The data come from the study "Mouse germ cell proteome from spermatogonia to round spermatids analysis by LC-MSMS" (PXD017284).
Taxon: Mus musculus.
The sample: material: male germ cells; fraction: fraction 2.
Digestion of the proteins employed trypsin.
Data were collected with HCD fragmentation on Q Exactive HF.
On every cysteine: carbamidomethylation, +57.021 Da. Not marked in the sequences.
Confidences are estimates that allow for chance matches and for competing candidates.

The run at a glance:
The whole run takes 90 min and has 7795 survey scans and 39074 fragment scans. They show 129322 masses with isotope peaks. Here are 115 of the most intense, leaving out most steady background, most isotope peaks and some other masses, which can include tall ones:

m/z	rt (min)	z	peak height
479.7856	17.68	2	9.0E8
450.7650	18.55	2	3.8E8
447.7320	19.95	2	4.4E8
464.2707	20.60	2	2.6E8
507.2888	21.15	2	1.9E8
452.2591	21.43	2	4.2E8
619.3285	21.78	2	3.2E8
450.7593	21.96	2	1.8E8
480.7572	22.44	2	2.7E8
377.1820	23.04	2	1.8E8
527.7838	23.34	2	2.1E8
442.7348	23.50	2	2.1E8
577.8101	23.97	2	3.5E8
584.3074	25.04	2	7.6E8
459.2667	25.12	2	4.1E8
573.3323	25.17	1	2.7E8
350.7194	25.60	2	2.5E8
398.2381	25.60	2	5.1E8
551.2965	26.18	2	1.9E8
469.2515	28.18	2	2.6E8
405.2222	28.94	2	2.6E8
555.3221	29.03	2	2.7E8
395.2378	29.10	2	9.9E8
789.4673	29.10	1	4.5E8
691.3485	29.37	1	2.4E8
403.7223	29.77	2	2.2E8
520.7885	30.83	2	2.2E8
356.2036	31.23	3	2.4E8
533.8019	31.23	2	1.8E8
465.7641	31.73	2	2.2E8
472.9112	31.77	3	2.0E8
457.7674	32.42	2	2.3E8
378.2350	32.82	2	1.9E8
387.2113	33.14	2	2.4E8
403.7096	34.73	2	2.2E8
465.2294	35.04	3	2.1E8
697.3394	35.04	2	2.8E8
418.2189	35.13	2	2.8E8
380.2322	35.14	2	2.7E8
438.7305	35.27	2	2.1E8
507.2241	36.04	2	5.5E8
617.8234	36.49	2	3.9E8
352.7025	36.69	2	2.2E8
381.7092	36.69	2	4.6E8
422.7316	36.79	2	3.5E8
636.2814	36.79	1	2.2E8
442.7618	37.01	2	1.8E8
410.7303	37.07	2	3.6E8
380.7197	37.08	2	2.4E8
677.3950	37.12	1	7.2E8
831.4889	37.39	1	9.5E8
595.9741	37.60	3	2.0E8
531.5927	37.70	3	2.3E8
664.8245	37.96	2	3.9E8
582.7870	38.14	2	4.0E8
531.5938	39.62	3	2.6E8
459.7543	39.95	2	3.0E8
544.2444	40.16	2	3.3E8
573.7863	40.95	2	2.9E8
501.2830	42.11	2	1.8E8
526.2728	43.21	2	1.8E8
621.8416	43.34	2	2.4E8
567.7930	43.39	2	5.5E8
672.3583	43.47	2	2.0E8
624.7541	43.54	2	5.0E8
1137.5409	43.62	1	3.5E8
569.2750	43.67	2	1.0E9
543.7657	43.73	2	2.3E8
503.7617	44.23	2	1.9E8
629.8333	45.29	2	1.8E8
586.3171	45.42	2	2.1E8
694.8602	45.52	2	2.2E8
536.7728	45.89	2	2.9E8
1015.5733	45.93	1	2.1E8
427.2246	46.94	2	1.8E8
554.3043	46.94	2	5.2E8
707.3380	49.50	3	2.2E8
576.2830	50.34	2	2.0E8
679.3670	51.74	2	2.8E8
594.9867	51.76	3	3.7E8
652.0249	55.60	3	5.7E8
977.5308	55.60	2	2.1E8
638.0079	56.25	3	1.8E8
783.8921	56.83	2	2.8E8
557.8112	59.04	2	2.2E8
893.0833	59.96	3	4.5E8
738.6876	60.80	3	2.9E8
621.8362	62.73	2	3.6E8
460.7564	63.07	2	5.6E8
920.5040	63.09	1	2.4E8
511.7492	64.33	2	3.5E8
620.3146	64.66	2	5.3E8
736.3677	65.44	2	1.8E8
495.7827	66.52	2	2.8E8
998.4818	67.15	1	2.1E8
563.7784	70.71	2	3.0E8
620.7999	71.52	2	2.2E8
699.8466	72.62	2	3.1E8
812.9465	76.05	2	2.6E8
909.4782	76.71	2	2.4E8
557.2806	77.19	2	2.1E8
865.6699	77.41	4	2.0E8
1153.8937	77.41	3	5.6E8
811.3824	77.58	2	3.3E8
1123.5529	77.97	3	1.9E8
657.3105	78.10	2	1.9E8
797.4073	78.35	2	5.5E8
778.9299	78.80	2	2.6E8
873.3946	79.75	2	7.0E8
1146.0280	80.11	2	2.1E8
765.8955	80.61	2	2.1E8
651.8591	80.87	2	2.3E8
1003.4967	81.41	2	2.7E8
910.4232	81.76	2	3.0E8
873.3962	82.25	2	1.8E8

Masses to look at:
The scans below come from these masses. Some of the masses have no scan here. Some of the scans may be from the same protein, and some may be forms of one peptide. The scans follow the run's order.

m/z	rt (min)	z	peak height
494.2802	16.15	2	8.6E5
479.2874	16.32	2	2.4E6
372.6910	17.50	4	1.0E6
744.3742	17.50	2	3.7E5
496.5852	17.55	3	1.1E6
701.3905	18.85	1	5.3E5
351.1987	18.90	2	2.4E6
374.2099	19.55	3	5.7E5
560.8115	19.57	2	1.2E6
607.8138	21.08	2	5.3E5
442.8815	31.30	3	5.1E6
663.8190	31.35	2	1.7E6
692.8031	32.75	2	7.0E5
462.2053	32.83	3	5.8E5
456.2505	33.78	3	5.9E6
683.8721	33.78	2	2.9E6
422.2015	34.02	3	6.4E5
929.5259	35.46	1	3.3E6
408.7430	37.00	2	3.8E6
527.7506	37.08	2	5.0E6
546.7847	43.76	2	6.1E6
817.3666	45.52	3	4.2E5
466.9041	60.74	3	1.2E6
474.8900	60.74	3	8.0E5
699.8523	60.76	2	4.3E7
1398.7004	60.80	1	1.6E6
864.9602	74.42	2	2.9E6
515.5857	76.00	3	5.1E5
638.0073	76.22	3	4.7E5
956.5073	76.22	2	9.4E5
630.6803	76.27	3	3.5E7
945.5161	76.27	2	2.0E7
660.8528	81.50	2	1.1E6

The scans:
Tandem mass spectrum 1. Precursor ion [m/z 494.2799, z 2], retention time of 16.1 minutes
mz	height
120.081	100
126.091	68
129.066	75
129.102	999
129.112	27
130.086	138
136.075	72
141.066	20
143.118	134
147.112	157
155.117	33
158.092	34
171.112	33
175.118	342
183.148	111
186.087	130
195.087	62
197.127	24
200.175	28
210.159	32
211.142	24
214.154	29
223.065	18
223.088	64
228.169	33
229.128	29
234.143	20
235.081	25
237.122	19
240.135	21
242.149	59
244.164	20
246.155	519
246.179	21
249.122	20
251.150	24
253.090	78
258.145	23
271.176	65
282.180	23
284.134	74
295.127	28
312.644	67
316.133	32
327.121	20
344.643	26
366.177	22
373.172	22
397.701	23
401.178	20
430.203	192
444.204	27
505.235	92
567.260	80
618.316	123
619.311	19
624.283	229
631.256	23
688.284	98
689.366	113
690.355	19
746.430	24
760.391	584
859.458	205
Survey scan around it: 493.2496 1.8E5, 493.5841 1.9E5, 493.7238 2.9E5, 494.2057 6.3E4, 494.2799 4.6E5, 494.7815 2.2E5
Interpreted peaks: 175.118 y1 +R, 246.155 y2 +A, 505.235 y5 +SGD, 618.316 y6 +L, 760.391 y8 +AA, 859.458 y9 +V, 228.169 b2 +KV, 158.092 y1-NH3, 229.128 y2-NH3, 401.178 y4-NH3, 210.159 b2-H2O, 211.142 b2-NH3, 282.180 b3-NH3, 200.175 a2, 240.135 LSG-H2O internal, 242.149 VAA internal, 258.145 LSG internal, 373.172 LSGD internal, 129.112 R immonium
Top hit: KVAALSGDAR
Estimated confidence: firm, 99%
Other candidates: n/a

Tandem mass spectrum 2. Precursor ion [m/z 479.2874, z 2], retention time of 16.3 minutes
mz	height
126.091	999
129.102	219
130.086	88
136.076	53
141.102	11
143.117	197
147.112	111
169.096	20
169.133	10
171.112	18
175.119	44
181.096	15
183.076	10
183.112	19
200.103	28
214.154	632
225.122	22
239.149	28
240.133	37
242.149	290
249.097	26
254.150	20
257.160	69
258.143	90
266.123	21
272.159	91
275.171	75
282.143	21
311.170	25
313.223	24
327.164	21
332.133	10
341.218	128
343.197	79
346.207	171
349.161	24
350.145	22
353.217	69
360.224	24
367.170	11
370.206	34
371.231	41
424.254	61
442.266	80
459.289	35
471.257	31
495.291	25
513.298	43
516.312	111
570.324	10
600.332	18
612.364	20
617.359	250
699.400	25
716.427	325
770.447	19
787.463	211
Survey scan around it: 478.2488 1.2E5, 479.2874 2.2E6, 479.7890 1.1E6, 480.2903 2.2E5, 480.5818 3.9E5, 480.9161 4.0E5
Interpreted peaks: 147.112 y1 +K, 275.171 y2 +Q, 346.207 y3 +A, 459.289 y4 +L, 716.427 y6 +KE, 242.149 b2 +QI, 612.364 b5 +KEL, 129.102 y1-H2O, 130.086 y1-NH3, 257.160 y2-H2O, 258.143 y2-NH3, 442.266 y4-NH3, 570.324 y5-H2O, 699.400 y6-NH3, 225.122 b2-NH3, 353.217 b3-NH3, 214.154 a2
Top hit: QIKELAQK
Estimated confidence: speculative, 30%
Other candidates: QIKELQAK [speculative, 20%]; something else [tentative, 50%]

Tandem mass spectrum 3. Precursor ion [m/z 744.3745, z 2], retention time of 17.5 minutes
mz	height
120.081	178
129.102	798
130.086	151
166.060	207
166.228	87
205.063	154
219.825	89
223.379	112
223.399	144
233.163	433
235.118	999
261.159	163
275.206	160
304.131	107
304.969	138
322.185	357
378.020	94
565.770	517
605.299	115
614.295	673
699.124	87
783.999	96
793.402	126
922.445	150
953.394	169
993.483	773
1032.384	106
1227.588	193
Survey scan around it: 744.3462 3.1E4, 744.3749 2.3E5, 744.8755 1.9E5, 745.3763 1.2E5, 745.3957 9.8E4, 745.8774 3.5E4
Interpreted peaks: 275.206 y2 +KK, 793.402 y7, 922.445 y8 +E, 993.483 y9 +A, 565.770 y10(2+) +H, 1227.588 y11 +P, 614.295 y11(2+), 261.159 b2 +IF, 129.102 y1-H2O, 130.086 y1-NH3, 605.299 y11-H2O(2+), 233.163 a2, 235.118 PH internal, 120.081 F immonium
Top hit: IFPHAETSQSDKK
Estimated confidence: firm, 99%
Other candidates: n/a

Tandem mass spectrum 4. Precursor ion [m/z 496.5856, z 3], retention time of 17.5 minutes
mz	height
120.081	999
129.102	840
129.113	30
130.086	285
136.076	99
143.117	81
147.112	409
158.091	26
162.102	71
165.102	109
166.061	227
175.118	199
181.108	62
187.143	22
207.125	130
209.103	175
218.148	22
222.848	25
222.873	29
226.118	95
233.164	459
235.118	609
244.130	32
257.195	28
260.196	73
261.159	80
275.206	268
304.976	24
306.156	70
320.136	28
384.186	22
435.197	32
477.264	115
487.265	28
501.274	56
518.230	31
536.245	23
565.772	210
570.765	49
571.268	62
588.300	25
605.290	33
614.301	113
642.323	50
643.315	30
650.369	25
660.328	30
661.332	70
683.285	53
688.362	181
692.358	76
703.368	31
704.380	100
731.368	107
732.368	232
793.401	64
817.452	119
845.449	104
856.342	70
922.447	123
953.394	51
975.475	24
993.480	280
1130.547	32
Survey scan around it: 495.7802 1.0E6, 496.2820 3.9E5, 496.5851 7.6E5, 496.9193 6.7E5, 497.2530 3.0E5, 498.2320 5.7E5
The same neutral mass as scan 3, in a different charge state and at about the same time. Shared peaks include that scan's b2, y2, y7, y8, y9, y10(2+) and y11(2+).
Interpreted peaks: 147.112 y1 +K, 275.206 y2 +K, 477.264 y4 +SD, 692.358 y6 +SQ, 793.401 y7 +T, 922.447 y8 +E, 993.480 y9 +A, 1130.547 y10 +H, 565.772 y10(2+), 614.301 y11(2+) +P, 261.159 b2 +IF, 129.102 y1-H2O, 130.086 y1-NH3, 257.195 y2-H2O, 588.300 y5-NH3, 975.475 y9-H2O, 605.290 y11-H2O(2+), 233.164 a2, 181.108 HA-CO internal, 207.125 PH-CO internal, 209.103 HA internal, 235.118 PH internal, 244.130 DK internal, 306.156 PHA internal, 435.197 PHAE internal, 536.245 PHAET internal, 120.081 F immonium
Top hit: IFPHAETSQSDKK
Estimated confidence: firm, 99%
Other candidates: n/a

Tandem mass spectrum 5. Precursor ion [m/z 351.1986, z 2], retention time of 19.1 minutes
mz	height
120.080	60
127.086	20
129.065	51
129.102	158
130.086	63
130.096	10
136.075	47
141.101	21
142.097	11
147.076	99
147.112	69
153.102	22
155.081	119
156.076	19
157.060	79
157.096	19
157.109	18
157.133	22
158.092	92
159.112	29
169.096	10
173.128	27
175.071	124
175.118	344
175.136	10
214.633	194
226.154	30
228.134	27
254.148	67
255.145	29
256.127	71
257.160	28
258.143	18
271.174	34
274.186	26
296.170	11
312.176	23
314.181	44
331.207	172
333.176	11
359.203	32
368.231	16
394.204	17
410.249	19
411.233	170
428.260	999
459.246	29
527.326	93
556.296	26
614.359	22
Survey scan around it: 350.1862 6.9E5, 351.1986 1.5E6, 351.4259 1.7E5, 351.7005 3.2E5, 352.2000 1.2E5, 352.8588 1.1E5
Interpreted peaks: 175.118 y1 +R, 274.186 y2 +V, 331.207 y3 +G, 428.260 y4 +P, 214.633 y4(2+), 527.326 y5 +V, 614.359 y6 +S, 175.071 b2 +SS, 157.109 y1-H2O, 158.092 y1-NH3, 257.160 y2-NH3, 314.181 y3-NH3, 410.249 y4-H2O, 411.233 y4-NH3, 157.060 b2-H2O, 256.127 b3-H2O, 147.076 a2, 127.086 PG-CO internal, 129.102 GV-CO internal, 155.081 PG internal, 157.096 GV internal, 254.148 VPG internal
Top hit: SSVPGVR
Estimated confidence: firm, 99%
Other candidates: n/a

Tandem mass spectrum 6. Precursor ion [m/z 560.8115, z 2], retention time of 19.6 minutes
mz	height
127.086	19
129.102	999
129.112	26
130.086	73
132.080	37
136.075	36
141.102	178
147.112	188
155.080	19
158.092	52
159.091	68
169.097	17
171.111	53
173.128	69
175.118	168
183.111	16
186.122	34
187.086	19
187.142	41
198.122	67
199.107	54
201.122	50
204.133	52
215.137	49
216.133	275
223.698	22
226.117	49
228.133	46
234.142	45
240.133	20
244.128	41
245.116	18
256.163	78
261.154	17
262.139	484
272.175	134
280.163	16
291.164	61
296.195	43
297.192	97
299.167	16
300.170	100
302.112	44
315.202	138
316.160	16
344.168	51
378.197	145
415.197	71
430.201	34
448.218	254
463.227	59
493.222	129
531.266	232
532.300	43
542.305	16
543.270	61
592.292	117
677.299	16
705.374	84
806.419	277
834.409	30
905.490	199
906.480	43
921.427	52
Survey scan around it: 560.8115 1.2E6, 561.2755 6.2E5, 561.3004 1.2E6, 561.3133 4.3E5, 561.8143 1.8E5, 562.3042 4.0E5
Interpreted peaks: 147.112 y1 +K, 234.142 y2 +S, 705.374 y6, 905.490 y8 +LS, 216.133 b2 +KS, 129.102 y1-H2O, 130.086 y1-NH3, 315.202 y3-H2O, 198.122 b2-H2O, 199.107 b2-NH3
Top hit: KSLSEDKVSK
Estimated confidence: good, 90%
Other candidates: n/a

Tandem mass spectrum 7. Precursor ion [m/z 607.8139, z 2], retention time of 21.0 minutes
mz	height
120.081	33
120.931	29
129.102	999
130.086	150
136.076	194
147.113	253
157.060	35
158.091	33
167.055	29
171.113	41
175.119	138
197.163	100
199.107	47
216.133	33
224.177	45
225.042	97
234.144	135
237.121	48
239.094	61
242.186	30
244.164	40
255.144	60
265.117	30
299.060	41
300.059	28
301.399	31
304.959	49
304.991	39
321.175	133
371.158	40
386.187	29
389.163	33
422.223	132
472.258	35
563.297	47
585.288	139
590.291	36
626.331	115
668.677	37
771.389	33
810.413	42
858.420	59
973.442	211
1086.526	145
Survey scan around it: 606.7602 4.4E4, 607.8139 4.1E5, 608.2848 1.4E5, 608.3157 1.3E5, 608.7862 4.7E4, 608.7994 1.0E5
Interpreted peaks: 147.113 y1 +K, 234.144 y2 +S, 321.175 y3 +S, 422.223 y4 +T, 585.288 y5 +Y, 771.389 y7 +SV, 858.420 y8 +S, 973.442 y9 +D, 1086.526 y10 +L, 242.186 b2 +KL, 129.102 y1-H2O, 130.086 y1-NH3, 216.133 y2-H2O, 224.177 b2-H2O, 237.121 YT-CO internal, 265.117 YT internal, 389.163 DSSV internal, 136.076 Y immonium
Top hit: KLDSSVYTSSK
Estimated confidence: firm, 99%
Other candidates: n/a

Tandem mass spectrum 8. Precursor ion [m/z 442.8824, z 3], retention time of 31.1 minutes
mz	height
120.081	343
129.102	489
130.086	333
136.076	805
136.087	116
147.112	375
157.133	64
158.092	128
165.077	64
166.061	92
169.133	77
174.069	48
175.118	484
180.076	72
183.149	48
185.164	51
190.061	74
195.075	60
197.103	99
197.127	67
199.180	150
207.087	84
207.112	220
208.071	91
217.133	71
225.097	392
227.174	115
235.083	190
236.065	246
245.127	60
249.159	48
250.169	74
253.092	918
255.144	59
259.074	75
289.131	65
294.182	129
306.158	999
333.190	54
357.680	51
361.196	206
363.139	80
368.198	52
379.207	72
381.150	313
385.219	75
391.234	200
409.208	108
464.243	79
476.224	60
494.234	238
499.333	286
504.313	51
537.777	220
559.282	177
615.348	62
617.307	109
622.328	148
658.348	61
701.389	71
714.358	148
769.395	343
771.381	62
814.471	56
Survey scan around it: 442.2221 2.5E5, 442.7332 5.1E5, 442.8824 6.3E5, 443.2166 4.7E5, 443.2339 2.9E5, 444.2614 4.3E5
Interpreted peaks: 175.118 y1 +R, 306.158 y2 +M, 617.307 y5 +PVD, 714.358 y6 +P, 357.680 y6(2+), 464.243 y8(2+) +GR, 537.777 y9(2+) +F, 253.092 b2 +DH, 158.092 y1-NH3, 289.131 y2-NH3, 235.083 b2-H2O, 225.097 a2, 361.196 FGR internal, 409.208 PPVD internal, 120.081 F immonium
Top hit: DHFGRPPVDMR
Estimated confidence: firm, 99%
Other candidates: n/a
Further peaks fit a co-eluting peptide: DHQLPFK, 2+, precursor 442.73. Ions: 147.112 y1, 294.182 y2, 381.150 b3, 391.234 y3, 494.234 b4, 504.313 y4

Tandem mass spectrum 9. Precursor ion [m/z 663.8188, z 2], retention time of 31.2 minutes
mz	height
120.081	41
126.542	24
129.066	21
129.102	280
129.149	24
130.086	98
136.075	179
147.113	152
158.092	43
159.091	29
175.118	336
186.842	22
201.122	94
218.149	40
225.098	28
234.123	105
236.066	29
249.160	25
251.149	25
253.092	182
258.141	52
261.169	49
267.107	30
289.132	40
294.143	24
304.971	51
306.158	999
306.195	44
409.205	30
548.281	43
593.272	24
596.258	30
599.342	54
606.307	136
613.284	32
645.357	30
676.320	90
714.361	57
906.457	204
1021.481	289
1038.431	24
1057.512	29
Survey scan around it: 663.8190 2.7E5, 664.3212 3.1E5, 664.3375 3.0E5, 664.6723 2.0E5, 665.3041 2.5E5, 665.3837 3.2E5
Same neutral mass as scan 8, at another charge and at about the same time. Shared peaks include scan 8's b2, y1, y2 and y6.
Interpreted peaks: 175.118 y1 +R, 306.158 y2 +M, 714.361 y6, 606.307 y10(2+), 253.092 b2 +DH, 613.284 b5 +FGR, 906.457 b8 +PPV, 1021.481 b9 +D, 158.092 y1-NH3, 289.132 y2-NH3, 1057.512 y9-NH3, 596.258 b5-NH3, 225.098 a2, 409.205 PPVD internal, 120.081 F immonium
Top hit: DHFGRPPVDMR
Estimated confidence: firm, 99%
Other candidates: n/a

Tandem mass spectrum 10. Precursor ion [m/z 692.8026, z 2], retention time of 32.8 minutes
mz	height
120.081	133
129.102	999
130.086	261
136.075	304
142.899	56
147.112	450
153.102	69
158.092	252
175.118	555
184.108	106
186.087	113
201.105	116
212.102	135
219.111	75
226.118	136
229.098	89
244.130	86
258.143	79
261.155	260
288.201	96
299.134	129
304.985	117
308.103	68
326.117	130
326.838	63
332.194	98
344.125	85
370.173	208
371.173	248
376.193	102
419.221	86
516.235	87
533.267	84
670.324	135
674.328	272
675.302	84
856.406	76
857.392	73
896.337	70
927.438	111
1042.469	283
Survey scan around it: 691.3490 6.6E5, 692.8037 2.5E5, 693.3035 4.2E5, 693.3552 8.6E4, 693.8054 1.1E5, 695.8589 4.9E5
Interpreted peaks: 147.112 y1 +K, 261.155 y2 +N, 332.194 y3 +A, 419.221 y4 +S, 533.267 y5 +N, 670.324 y6 +H, 856.406 y7 +W, 927.438 y8 +A, 1042.469 y9 +D, 212.102 b2 +NP, 129.102 y1-H2O, 130.086 y1-NH3, 244.130 y2-NH3, 516.235 y5-NH3, 326.117 b3-NH3, 184.108 a2, 344.125 PMD internal
Top hit: NPMDAWHNSANK
Estimated confidence: firm, 99%
Other candidates: n/a

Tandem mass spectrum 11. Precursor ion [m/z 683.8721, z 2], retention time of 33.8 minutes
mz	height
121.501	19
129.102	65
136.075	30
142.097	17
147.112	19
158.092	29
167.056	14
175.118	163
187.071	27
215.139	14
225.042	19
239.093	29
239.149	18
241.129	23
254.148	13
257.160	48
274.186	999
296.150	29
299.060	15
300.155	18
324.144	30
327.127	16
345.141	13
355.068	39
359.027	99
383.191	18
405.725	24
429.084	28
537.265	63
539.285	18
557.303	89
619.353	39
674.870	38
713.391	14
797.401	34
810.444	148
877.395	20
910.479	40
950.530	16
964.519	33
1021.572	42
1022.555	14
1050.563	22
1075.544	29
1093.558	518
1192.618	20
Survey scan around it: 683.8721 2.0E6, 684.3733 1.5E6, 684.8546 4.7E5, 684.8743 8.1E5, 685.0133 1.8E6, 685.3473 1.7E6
Interpreted peaks: 175.118 y1 +R, 274.186 y2 +V, 713.391 y6, 810.444 y7 +P, 405.725 y7(2+), 619.353 y11(2+), 187.071 b2 +EG, 300.155 b3 +I, 557.303 b5 +TR, 1093.558 b10, 1192.618 b11 +V, 158.092 y1-NH3, 257.160 y2-NH3, 1050.563 y9-NH3, 383.191 b4-H2O, 1075.544 b10-H2O, 674.870 precursor-H2O(2+), 215.139 IT internal, 537.265 PPQVD internal, 539.285 PQVDV internal
Top hit: EGITRPPQVDVR
Estimated confidence: firm, 99%
Other candidates: n/a

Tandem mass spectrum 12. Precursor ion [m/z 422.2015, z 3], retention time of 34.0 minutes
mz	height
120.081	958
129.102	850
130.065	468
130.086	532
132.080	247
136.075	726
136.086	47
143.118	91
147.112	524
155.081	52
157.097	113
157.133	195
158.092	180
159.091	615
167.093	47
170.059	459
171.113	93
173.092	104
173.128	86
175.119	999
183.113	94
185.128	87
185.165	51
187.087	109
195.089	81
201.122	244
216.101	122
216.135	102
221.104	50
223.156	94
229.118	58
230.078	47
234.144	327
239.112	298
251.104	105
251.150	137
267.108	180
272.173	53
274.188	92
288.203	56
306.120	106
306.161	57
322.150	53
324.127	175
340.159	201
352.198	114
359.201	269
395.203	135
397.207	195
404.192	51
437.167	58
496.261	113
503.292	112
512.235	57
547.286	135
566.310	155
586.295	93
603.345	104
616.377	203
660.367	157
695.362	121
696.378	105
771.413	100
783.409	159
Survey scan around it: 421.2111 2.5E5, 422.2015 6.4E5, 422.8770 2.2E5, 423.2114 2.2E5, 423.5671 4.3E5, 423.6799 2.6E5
Interpreted peaks: 147.112 y1 +K, 234.144 y2 +S, 397.207 y3 +Y, 512.235 y4 +D, 340.159 b3 +TTH, 129.102 y1-H2O, 130.086 y1-NH3, 216.135 y2-H2O, 322.150 b3-H2O, 352.198 THL internal, 136.075 Y immonium, 159.091 W immonium
Top hit: TTHLWNDYSK
Estimated confidence: firm, 99%
Other candidates: n/a

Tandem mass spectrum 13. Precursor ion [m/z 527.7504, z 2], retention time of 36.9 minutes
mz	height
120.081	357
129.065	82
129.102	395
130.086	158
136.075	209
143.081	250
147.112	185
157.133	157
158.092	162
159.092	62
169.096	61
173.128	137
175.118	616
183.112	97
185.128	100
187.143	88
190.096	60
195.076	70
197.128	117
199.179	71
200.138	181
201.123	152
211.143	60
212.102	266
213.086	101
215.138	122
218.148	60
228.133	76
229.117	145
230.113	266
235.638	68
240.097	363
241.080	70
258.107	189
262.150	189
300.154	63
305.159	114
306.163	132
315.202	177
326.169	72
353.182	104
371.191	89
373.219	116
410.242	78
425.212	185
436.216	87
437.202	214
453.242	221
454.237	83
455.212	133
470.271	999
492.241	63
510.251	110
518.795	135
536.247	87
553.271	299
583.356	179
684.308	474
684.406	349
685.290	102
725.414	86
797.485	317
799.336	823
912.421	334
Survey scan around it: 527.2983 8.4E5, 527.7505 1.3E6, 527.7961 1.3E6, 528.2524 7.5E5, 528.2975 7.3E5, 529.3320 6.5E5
Interpreted peaks: 175.118 y1 +R, 425.212 y3 +SY, 553.271 y4 +Q, 684.308 y5 +M, 799.336 y6 +D, 912.421 y7 +L, 143.081 b2 +AA, 371.191 b4 +LD, 158.092 y1-NH3, 536.247 y4-NH3, 353.182 b4-H2O, 300.154 ALD internal, 136.075 Y immonium
Top hit: AALDMQSYR
Estimated confidence: firm, 99%
Other candidates: n/a

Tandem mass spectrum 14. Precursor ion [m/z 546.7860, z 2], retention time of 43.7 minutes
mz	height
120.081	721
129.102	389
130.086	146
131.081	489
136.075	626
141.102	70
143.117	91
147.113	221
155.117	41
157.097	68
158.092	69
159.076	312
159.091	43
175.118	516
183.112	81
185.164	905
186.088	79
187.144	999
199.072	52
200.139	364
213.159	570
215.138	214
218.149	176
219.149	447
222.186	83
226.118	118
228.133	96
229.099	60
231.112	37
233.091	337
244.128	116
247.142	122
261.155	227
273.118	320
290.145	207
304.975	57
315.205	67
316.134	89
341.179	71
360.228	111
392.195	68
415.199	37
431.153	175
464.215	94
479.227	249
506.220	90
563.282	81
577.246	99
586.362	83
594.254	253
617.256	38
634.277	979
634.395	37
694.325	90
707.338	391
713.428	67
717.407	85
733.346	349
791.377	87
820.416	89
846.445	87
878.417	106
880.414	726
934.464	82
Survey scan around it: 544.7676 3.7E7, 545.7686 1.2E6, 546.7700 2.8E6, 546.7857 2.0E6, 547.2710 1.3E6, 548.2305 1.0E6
Interpreted peaks: 175.118 y1 +R, 290.145 y2 +D, 506.220 y4 +SE, 634.277 y6 +GA, 733.346 y7 +V, 880.414 y8 +F, 213.159 b2 +LV, 360.228 b3 +F, 158.092 y1-NH3, 273.118 y2-NH3, 617.256 y6-NH3, 185.164 a2, 129.102 VG-CO internal, 131.081 AS-CO internal, 157.097 VG internal, 159.076 AS internal, 219.149 VF-CO internal, 228.133 VGA internal, 247.142 VF internal, 120.081 F immonium
Top hit: LVFVGASEDR
Estimated confidence: firm, 99%
Other candidates: n/a
Further peaks fit a co-eluting peptide: TISPMVMDAK, 2+, precursor 546.77. Ions: 147.113 y1, 215.138 b2, 218.149 y2, 464.215 y4, 563.282 y5, 694.325 y6, 791.377 y7

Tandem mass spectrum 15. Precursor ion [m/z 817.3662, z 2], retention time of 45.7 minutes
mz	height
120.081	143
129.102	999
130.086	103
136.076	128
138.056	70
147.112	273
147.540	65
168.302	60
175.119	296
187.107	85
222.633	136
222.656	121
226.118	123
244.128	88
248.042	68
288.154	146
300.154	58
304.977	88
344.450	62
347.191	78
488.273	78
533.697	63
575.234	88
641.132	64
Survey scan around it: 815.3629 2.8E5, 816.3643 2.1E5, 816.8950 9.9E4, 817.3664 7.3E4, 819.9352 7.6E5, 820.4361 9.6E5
Interpreted peaks: none made
Top hit: unidentified

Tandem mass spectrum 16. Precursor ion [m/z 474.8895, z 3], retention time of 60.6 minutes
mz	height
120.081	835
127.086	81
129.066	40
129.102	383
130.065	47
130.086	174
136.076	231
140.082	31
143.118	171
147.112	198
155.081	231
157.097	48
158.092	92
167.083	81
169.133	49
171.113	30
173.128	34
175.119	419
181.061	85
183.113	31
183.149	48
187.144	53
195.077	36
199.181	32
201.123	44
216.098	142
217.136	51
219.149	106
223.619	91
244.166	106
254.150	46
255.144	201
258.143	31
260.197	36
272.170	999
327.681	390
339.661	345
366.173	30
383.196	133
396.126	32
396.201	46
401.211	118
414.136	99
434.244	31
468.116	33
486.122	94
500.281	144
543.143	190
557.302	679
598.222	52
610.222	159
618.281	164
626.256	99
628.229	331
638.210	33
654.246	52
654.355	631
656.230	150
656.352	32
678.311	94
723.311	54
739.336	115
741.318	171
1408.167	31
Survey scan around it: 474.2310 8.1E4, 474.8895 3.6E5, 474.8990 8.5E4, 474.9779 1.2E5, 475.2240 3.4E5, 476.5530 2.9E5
Interpreted peaks: 175.119 y1 +R, 272.170 y2 +P, 401.211 y3 +E, 500.281 y4 +V, 557.302 y5 +G, 654.355 y6 +P, 327.681 y6(2+), 216.098 b2 +SQ, 486.122 b4 +MD[Cation:Al], 543.143 b5 +G, 656.230 b6 +L, 158.092 y1-NH3, 255.144 y2-NH3, 468.116 b4-H2O, 628.229 a6, 127.086 PG-CO internal, 129.102 GV-CO internal, 143.118 GL-CO internal, 155.081 PG internal, 157.097 GV internal, 171.113 GL internal, 254.150 PGV internal
Top hit: SQMDGLIPGVEPR, carrying an aluminium ion in place of three protons (+23.958 Da) at an undetermined site
Estimated confidence: good, 90%
Other candidates: n/a

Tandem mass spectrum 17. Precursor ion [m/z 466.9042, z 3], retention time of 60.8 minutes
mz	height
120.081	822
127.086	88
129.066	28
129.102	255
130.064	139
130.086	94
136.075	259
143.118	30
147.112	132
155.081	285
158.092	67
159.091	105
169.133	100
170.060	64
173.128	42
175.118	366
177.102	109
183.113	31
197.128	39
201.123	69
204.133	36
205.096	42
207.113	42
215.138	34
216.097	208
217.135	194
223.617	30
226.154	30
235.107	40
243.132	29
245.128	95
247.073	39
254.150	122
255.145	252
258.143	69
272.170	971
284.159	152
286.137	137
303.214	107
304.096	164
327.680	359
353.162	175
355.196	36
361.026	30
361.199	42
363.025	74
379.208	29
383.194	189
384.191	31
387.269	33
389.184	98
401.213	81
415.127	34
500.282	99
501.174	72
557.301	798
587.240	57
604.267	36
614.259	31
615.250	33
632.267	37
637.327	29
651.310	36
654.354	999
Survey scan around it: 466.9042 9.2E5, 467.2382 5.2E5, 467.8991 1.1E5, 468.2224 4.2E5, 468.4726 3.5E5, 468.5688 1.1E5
Against scan 16, the neutral mass is about 23.96 Da lighter. Shared peaks include that scan's b2, y1, y2, y3, y4, y5, y6 and y6(2+). Shifted by that mass: that scan's b6 to 632.267.
Interpreted peaks: 175.118 y1 +R, 272.170 y2 +P, 401.213 y3 +E, 500.282 y4 +V, 557.301 y5 +G, 654.354 y6 +P, 327.680 y6(2+), 216.097 b2 +SQ, 632.267 b6, 158.092 y1-NH3, 255.145 y2-NH3, 637.327 y6-NH3, 501.174 b5-H2O, 614.259 b6-H2O, 127.086 PG-CO internal, 155.081 PG internal, 247.073 MD internal, 254.150 PGV internal, 286.137 DGL internal, 304.096 MDG internal
Top hit: SQMDGLIPGVEPR
Estimated confidence: firm, 99%
Other candidates: n/a

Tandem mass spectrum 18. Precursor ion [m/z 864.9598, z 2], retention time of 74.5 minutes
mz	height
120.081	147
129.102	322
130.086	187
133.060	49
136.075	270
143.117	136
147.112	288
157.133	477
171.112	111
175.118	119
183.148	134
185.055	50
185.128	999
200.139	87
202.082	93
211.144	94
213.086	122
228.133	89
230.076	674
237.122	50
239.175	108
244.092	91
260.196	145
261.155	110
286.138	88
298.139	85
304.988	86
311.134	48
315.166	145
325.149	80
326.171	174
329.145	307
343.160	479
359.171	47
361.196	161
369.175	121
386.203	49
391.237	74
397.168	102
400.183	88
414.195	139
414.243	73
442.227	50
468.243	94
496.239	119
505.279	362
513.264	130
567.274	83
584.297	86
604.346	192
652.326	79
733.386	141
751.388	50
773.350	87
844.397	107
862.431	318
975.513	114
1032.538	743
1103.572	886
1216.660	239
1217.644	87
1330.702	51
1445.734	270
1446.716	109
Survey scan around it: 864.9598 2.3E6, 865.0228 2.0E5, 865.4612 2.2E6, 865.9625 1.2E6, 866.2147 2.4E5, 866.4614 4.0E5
Interpreted peaks: 147.112 y1 +K, 260.196 y2 +I, 391.237 y3 +M, 505.279 y4 +N, 604.346 y5 +V, 733.386 y6 +E, 862.431 y7 +E, 975.513 y8 +I, 1032.538 y9 +G, 1103.572 y10 +A, 1216.660 y11 +I, 1330.702 y12 +N, 1445.734 y13 +N[Deamidated], 185.128 b2 +LA, 513.264 b5 +VN[Deamidated]N, 129.102 y1-H2O, 130.086 y1-NH3, 496.239 b5-NH3, 157.133 a2, 143.117 AV-CO internal, 171.112 AV internal, 200.139 NI-CO internal, 202.082 N[Deamidated]N-CO internal, 228.133 NI internal, 230.076 N[Deamidated]N internal, 286.138 AVN[Deamidated] internal, 329.145 VN[Deamidated]N internal, 343.160 N[Deamidated]NI internal, 359.171 NMI internal, 400.183 AVN[Deamidated]N internal, 414.195 N[Deamidated]NIA internal, 442.227 VN[Deamidated]NI internal
Top hit: LAVN[Deamidated]NIAGIEEVNMIK
Estimated confidence: good, 90%
Other candidates: LAVNN[Deamidated]IAGIEEVNMIK [speculative, 5%]

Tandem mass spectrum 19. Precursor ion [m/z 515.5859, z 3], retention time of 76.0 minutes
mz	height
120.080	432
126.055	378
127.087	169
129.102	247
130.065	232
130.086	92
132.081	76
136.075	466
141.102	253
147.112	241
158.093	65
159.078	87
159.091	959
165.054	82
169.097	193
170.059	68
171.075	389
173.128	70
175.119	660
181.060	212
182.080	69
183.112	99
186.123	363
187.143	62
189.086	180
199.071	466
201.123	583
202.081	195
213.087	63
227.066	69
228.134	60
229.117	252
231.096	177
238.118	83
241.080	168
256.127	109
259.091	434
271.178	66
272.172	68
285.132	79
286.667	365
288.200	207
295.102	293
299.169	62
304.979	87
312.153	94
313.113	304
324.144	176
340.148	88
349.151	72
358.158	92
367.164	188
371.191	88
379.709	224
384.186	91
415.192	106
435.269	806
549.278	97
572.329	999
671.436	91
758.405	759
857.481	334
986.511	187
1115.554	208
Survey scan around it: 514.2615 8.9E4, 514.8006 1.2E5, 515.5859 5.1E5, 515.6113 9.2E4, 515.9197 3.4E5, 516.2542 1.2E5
Interpreted peaks: 175.119 y1 +R, 288.200 y2 +L, 435.269 y3 +F, 572.329 y4 +H, 286.667 y4(2+), 758.405 y5 +W, 379.709 y5(2+), 857.481 y6 +V, 986.511 y7 +E, 1115.554 y8 +E, 158.093 y1-NH3, 271.178 y2-NH3, 371.191 y5-NH3(2+), 549.278 y8-H2O(2+), 199.071 b2-H2O, 313.113 b3-H2O, 189.086 a2, 201.123 VE-CO internal, 202.081 SN internal, 229.117 VE internal, 231.096 EE-CO internal, 241.080 EE-H2O internal, 259.091 EE internal, 285.132 HF internal, 324.144 WH internal, 340.148 VEE-H2O internal, 358.158 VEE internal, 415.192 EVW internal, 120.080 F immonium, 159.091 W immonium
Top hit: ESNVEEVWHFLR
Estimated confidence: firm, 99%
Other candidates: n/a

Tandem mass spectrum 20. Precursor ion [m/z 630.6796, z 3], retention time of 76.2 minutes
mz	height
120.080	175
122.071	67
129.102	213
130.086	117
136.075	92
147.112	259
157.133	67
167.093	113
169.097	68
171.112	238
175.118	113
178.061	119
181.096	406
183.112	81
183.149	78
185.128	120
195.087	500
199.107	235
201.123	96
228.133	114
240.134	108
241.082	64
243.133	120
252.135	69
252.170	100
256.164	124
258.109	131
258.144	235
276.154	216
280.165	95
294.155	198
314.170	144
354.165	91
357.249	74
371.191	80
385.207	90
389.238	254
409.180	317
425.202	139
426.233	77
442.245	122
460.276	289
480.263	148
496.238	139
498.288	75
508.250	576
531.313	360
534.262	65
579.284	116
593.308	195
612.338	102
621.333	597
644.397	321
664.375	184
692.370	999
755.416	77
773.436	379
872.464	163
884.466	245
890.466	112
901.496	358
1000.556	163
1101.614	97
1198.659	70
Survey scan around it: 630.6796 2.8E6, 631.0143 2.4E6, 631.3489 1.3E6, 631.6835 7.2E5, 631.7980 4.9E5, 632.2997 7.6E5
Interpreted peaks: 147.112 y1 +K, 276.154 y2 +E, 389.238 y3 +L, 460.276 y4 +A, 531.313 y5 +A, 644.397 y6 +L, 773.436 y7 +E, 901.496 y8 +Q, 1000.556 y9 +V, 1101.614 y10 +T, 1198.659 y11 +P, 195.087 b2 +GH, 294.155 b3 +V, 409.180 b4 +D, 508.250 b5 +V, 621.333 b6 +L, 692.370 b7 +A, 890.466 b9 +PT, 872.464 b17(2+), 129.102 y1-H2O, 130.086 y1-NH3, 258.144 y2-H2O, 755.416 y7-H2O, 884.466 y8-NH3, 442.245 y8-H2O(2+), 167.093 a2, 664.375 a7, 157.133 LA-CO internal, 169.097 AP internal, 171.112 PT-CO internal, 181.096 PT-H2O internal, 183.112 TV-H2O internal, 185.128 LA internal, 199.107 PT internal, 201.123 TV internal, 228.133 VQ internal, 243.133 EL internal, 256.164 LAA internal, 258.109 QE internal, 314.170 VDV internal, 371.191 QEL internal, 385.207 ELAA internal, 426.233 PTVQ internal
Top hit: GHVDVLAPTVQELAALEK
Estimated confidence: firm, 99%
Other candidates: n/a

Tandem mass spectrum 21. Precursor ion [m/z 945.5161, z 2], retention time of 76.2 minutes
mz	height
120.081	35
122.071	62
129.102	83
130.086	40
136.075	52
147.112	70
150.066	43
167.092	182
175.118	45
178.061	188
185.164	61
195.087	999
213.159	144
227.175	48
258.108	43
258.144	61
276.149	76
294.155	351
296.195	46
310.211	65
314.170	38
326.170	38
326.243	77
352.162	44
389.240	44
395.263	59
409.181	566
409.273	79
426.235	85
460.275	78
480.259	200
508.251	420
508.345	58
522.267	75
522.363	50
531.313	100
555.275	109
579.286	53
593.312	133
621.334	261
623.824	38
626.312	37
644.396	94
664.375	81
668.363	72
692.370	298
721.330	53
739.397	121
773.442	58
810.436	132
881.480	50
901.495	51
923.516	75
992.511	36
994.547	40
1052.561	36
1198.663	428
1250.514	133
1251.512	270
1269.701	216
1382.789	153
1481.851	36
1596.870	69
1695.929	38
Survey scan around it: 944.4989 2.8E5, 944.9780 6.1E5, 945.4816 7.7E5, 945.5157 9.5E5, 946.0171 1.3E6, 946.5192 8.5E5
Same neutral mass as scan 20, at another charge and at about the same time. Recurring here: scan 20's y1, y3, y4, y5, y6, y7, y8 and y11.
Interpreted peaks: 147.112 y1 +K, 389.240 y3 +LE, 460.275 y4 +A, 531.313 y5 +A, 644.396 y6 +L, 773.442 y7 +E, 901.495 y8 +Q, 1198.663 y11 +PTV, 1269.701 y12 +A, 1382.789 y13 +L, 1481.851 y14 +V, 1596.870 y15 +D, 195.087 b2 +GH, 294.155 b3 +V, 409.181 b4 +D, 508.251 b5 +V, 621.334 b6 +L, 692.370 b7 +A, 623.824 b12(2+), 129.102 y1-H2O, 130.086 y1-NH3, 258.144 y2-H2O, 167.092 a2, 480.259 a5, 664.375 a7, 185.164 VL-CO internal, 213.159 VL internal, 258.108 QE internal, 314.170 VDV internal, 352.162 HVD internal, 426.235 PTVQ internal, 555.275 PTVQE internal, 668.363 PTVQEL internal
Top hit: GHVDVLAPTVQELAALEK
Estimated confidence: firm, 99%
Other candidates: n/a

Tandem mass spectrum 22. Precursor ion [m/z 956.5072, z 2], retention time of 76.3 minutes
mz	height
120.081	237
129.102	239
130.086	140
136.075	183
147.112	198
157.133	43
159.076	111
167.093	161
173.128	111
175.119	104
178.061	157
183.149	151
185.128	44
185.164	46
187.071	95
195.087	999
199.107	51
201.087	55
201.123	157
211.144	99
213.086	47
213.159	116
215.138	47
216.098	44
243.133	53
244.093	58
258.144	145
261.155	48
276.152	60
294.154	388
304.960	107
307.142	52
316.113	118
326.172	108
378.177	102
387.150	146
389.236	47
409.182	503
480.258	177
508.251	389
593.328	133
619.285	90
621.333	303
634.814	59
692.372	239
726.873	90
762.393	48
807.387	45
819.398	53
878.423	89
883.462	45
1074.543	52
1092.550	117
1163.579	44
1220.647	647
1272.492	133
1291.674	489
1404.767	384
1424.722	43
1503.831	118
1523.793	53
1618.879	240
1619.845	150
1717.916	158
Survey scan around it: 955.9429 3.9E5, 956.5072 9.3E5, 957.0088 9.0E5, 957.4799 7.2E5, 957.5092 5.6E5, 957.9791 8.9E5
Against scan 21, the neutral mass is about 21.98 Da heavier. The peaks in common include scan 21's b2, b3, b4, b5, b6, b7, y1 and y3. Moved by the same mass, divided by the ion's charge: that scan's b12(2+) to 634.814, y11 to 1220.647, y12 to 1291.674, y13 to 1404.767, y14 to 1503.831.
Interpreted peaks: 147.112 y1 +K, 276.152 y2 +E, 389.236 y3 +L, 1220.647 y11, 1291.674 y12 +A, 1404.767 y13 +L, 1503.831 y14 +V, 1618.879 y15 +D, 1717.916 y16 +V, 195.087 b2 +GH, 294.154 b3 +V, 409.182 b4 +D, 508.251 b5 +V, 621.333 b6 +L, 692.372 b7 +A, 634.814 b12(2+), 726.873 b14(2+) +LA, 1523.793 b15 +A, 762.393 b15(2+), 883.462 b17(2+) +LE, 129.102 y1-H2O, 130.086 y1-NH3, 258.144 y2-H2O, 1619.845 b16-NH3, 167.093 a2, 480.258 a5, 157.133 LA-CO internal, 173.128 TV-CO internal, 185.128 LA internal, 185.164 VL-CO internal, 199.107 PT internal, 201.123 TV internal, 213.159 VL internal, 215.138 LE-CO internal, 243.133 LE internal
Top hit: GHVDVLAPTVQELAALEK plus a sodium ion in place of a proton (+21.982 Da), site not determined
Estimated confidence: good, 90%
Other candidates: n/a

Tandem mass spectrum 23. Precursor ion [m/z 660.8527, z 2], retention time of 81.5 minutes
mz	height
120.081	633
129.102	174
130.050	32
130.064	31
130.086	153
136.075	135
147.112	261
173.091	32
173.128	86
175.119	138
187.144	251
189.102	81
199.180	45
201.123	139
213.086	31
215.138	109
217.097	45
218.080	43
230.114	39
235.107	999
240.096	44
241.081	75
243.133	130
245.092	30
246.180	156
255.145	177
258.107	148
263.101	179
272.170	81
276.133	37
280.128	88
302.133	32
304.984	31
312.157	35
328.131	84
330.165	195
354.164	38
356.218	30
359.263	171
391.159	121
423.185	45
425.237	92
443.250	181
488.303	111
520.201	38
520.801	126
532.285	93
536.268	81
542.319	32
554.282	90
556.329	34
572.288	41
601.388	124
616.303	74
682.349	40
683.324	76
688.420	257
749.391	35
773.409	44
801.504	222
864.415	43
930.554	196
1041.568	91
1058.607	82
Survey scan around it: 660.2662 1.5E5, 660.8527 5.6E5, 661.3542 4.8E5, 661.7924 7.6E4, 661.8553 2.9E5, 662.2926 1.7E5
Interpreted peaks: 147.112 y1 +K, 359.263 y3 +VL, 688.420 y6 +DIT, 801.504 y7 +L, 930.554 y8 +E, 391.159 b3 +QDF, 520.201 b4 +E, 129.102 y1-H2O, 130.086 y1-NH3, 312.157 DIT-H2O internal, 330.165 DIT internal, 443.250 LDIT internal, 120.081 F immonium
Top hit: QDFELDITVLK
Estimated confidence: good, 95%
Other candidates: n/a

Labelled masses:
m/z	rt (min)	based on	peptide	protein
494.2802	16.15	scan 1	KVAALSGDAR	Orc1
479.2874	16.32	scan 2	QIKELAQK (only a guess)	-
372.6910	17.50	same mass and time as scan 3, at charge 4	IFPHAETSQSDKK	a variant or close relative of Atad2b
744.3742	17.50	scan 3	IFPHAETSQSDKK	a variant or close relative of Atad2b
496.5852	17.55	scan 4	IFPHAETSQSDKK	a variant or close relative of Atad2b
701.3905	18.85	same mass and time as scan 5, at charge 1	SSVPGVR	Vim
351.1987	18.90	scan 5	SSVPGVR	Vim
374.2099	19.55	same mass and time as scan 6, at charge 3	KSLSEDKVSK	Rsph10b
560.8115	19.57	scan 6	KSLSEDKVSK	Rsph10b
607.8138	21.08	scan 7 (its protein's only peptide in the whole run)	KLDSSVYTSSK	Qser1 (rests on one peptide)
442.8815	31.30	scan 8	DHFGRPPVDMR	Scaf8
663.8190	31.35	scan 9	DHFGRPPVDMR	Scaf8
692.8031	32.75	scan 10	NPMDAWHNSANK	Atad2b
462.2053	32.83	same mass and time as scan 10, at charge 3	NPMDAWHNSANK	Atad2b
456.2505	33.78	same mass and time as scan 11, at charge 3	EGITRPPQVDVR	Scaf8
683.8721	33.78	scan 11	EGITRPPQVDVR	Scaf8
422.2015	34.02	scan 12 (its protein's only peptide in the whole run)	TTHLWNDYSK	Mul1 (rests on one peptide)
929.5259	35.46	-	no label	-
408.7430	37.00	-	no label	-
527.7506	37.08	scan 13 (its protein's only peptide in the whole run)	AALDMQSYR	Samd4b (rests on one peptide)
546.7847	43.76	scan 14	LVFVGASEDR	Pex6
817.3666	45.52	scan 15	no label	-
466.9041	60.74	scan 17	SQMDGLIPGVEPR	Nop58
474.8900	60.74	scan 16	SQMDGLIPGVEPR with an aluminium ion in place of three protons (+23.958 Da) (unlocalised)	Nop58
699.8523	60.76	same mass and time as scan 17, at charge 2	SQMDGLIPGVEPR	Nop58
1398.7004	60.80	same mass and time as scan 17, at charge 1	SQMDGLIPGVEPR	Nop58
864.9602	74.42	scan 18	LAVN[Deamidated]NIAGIEEVNMIK (site uncertain)	Btf3l4
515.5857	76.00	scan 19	ESNVEEVWHFLR	a variant or close relative of Ppa2
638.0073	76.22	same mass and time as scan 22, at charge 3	GHVDVLAPTVQELAALEK plus a sodium ion in place of a proton (+21.982 Da), site not determined	Ddx1
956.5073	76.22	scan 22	GHVDVLAPTVQELAALEK and a sodium ion in place of a proton (+21.982 Da), position not fixed by the fragments	Ddx1
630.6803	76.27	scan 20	GHVDVLAPTVQELAALEK	Ddx1
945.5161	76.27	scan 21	GHVDVLAPTVQELAALEK	Ddx1
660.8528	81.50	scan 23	QDFELDITVLK	Rsph10b

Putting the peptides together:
- Scans 3, 4 and 10: 2 peptides of ATPase family, AAA domain containing 2B (Atad2b, E9Q166) or of its close relatives.
- Scans 6 and 23: 2 peptides of Radial spoke head 10 homolog B (Rsph10b, E9PYQ0). These scans cover residues 725-734 and 830-840 of its 876 residues.
- Scans 8, 9 and 11: 2 peptides of SR-related and CTD-associated factor 8 (Scaf8, Q6DID3). These scans cover residues 1023-1034 and 1056-1066 of its 1268 residues.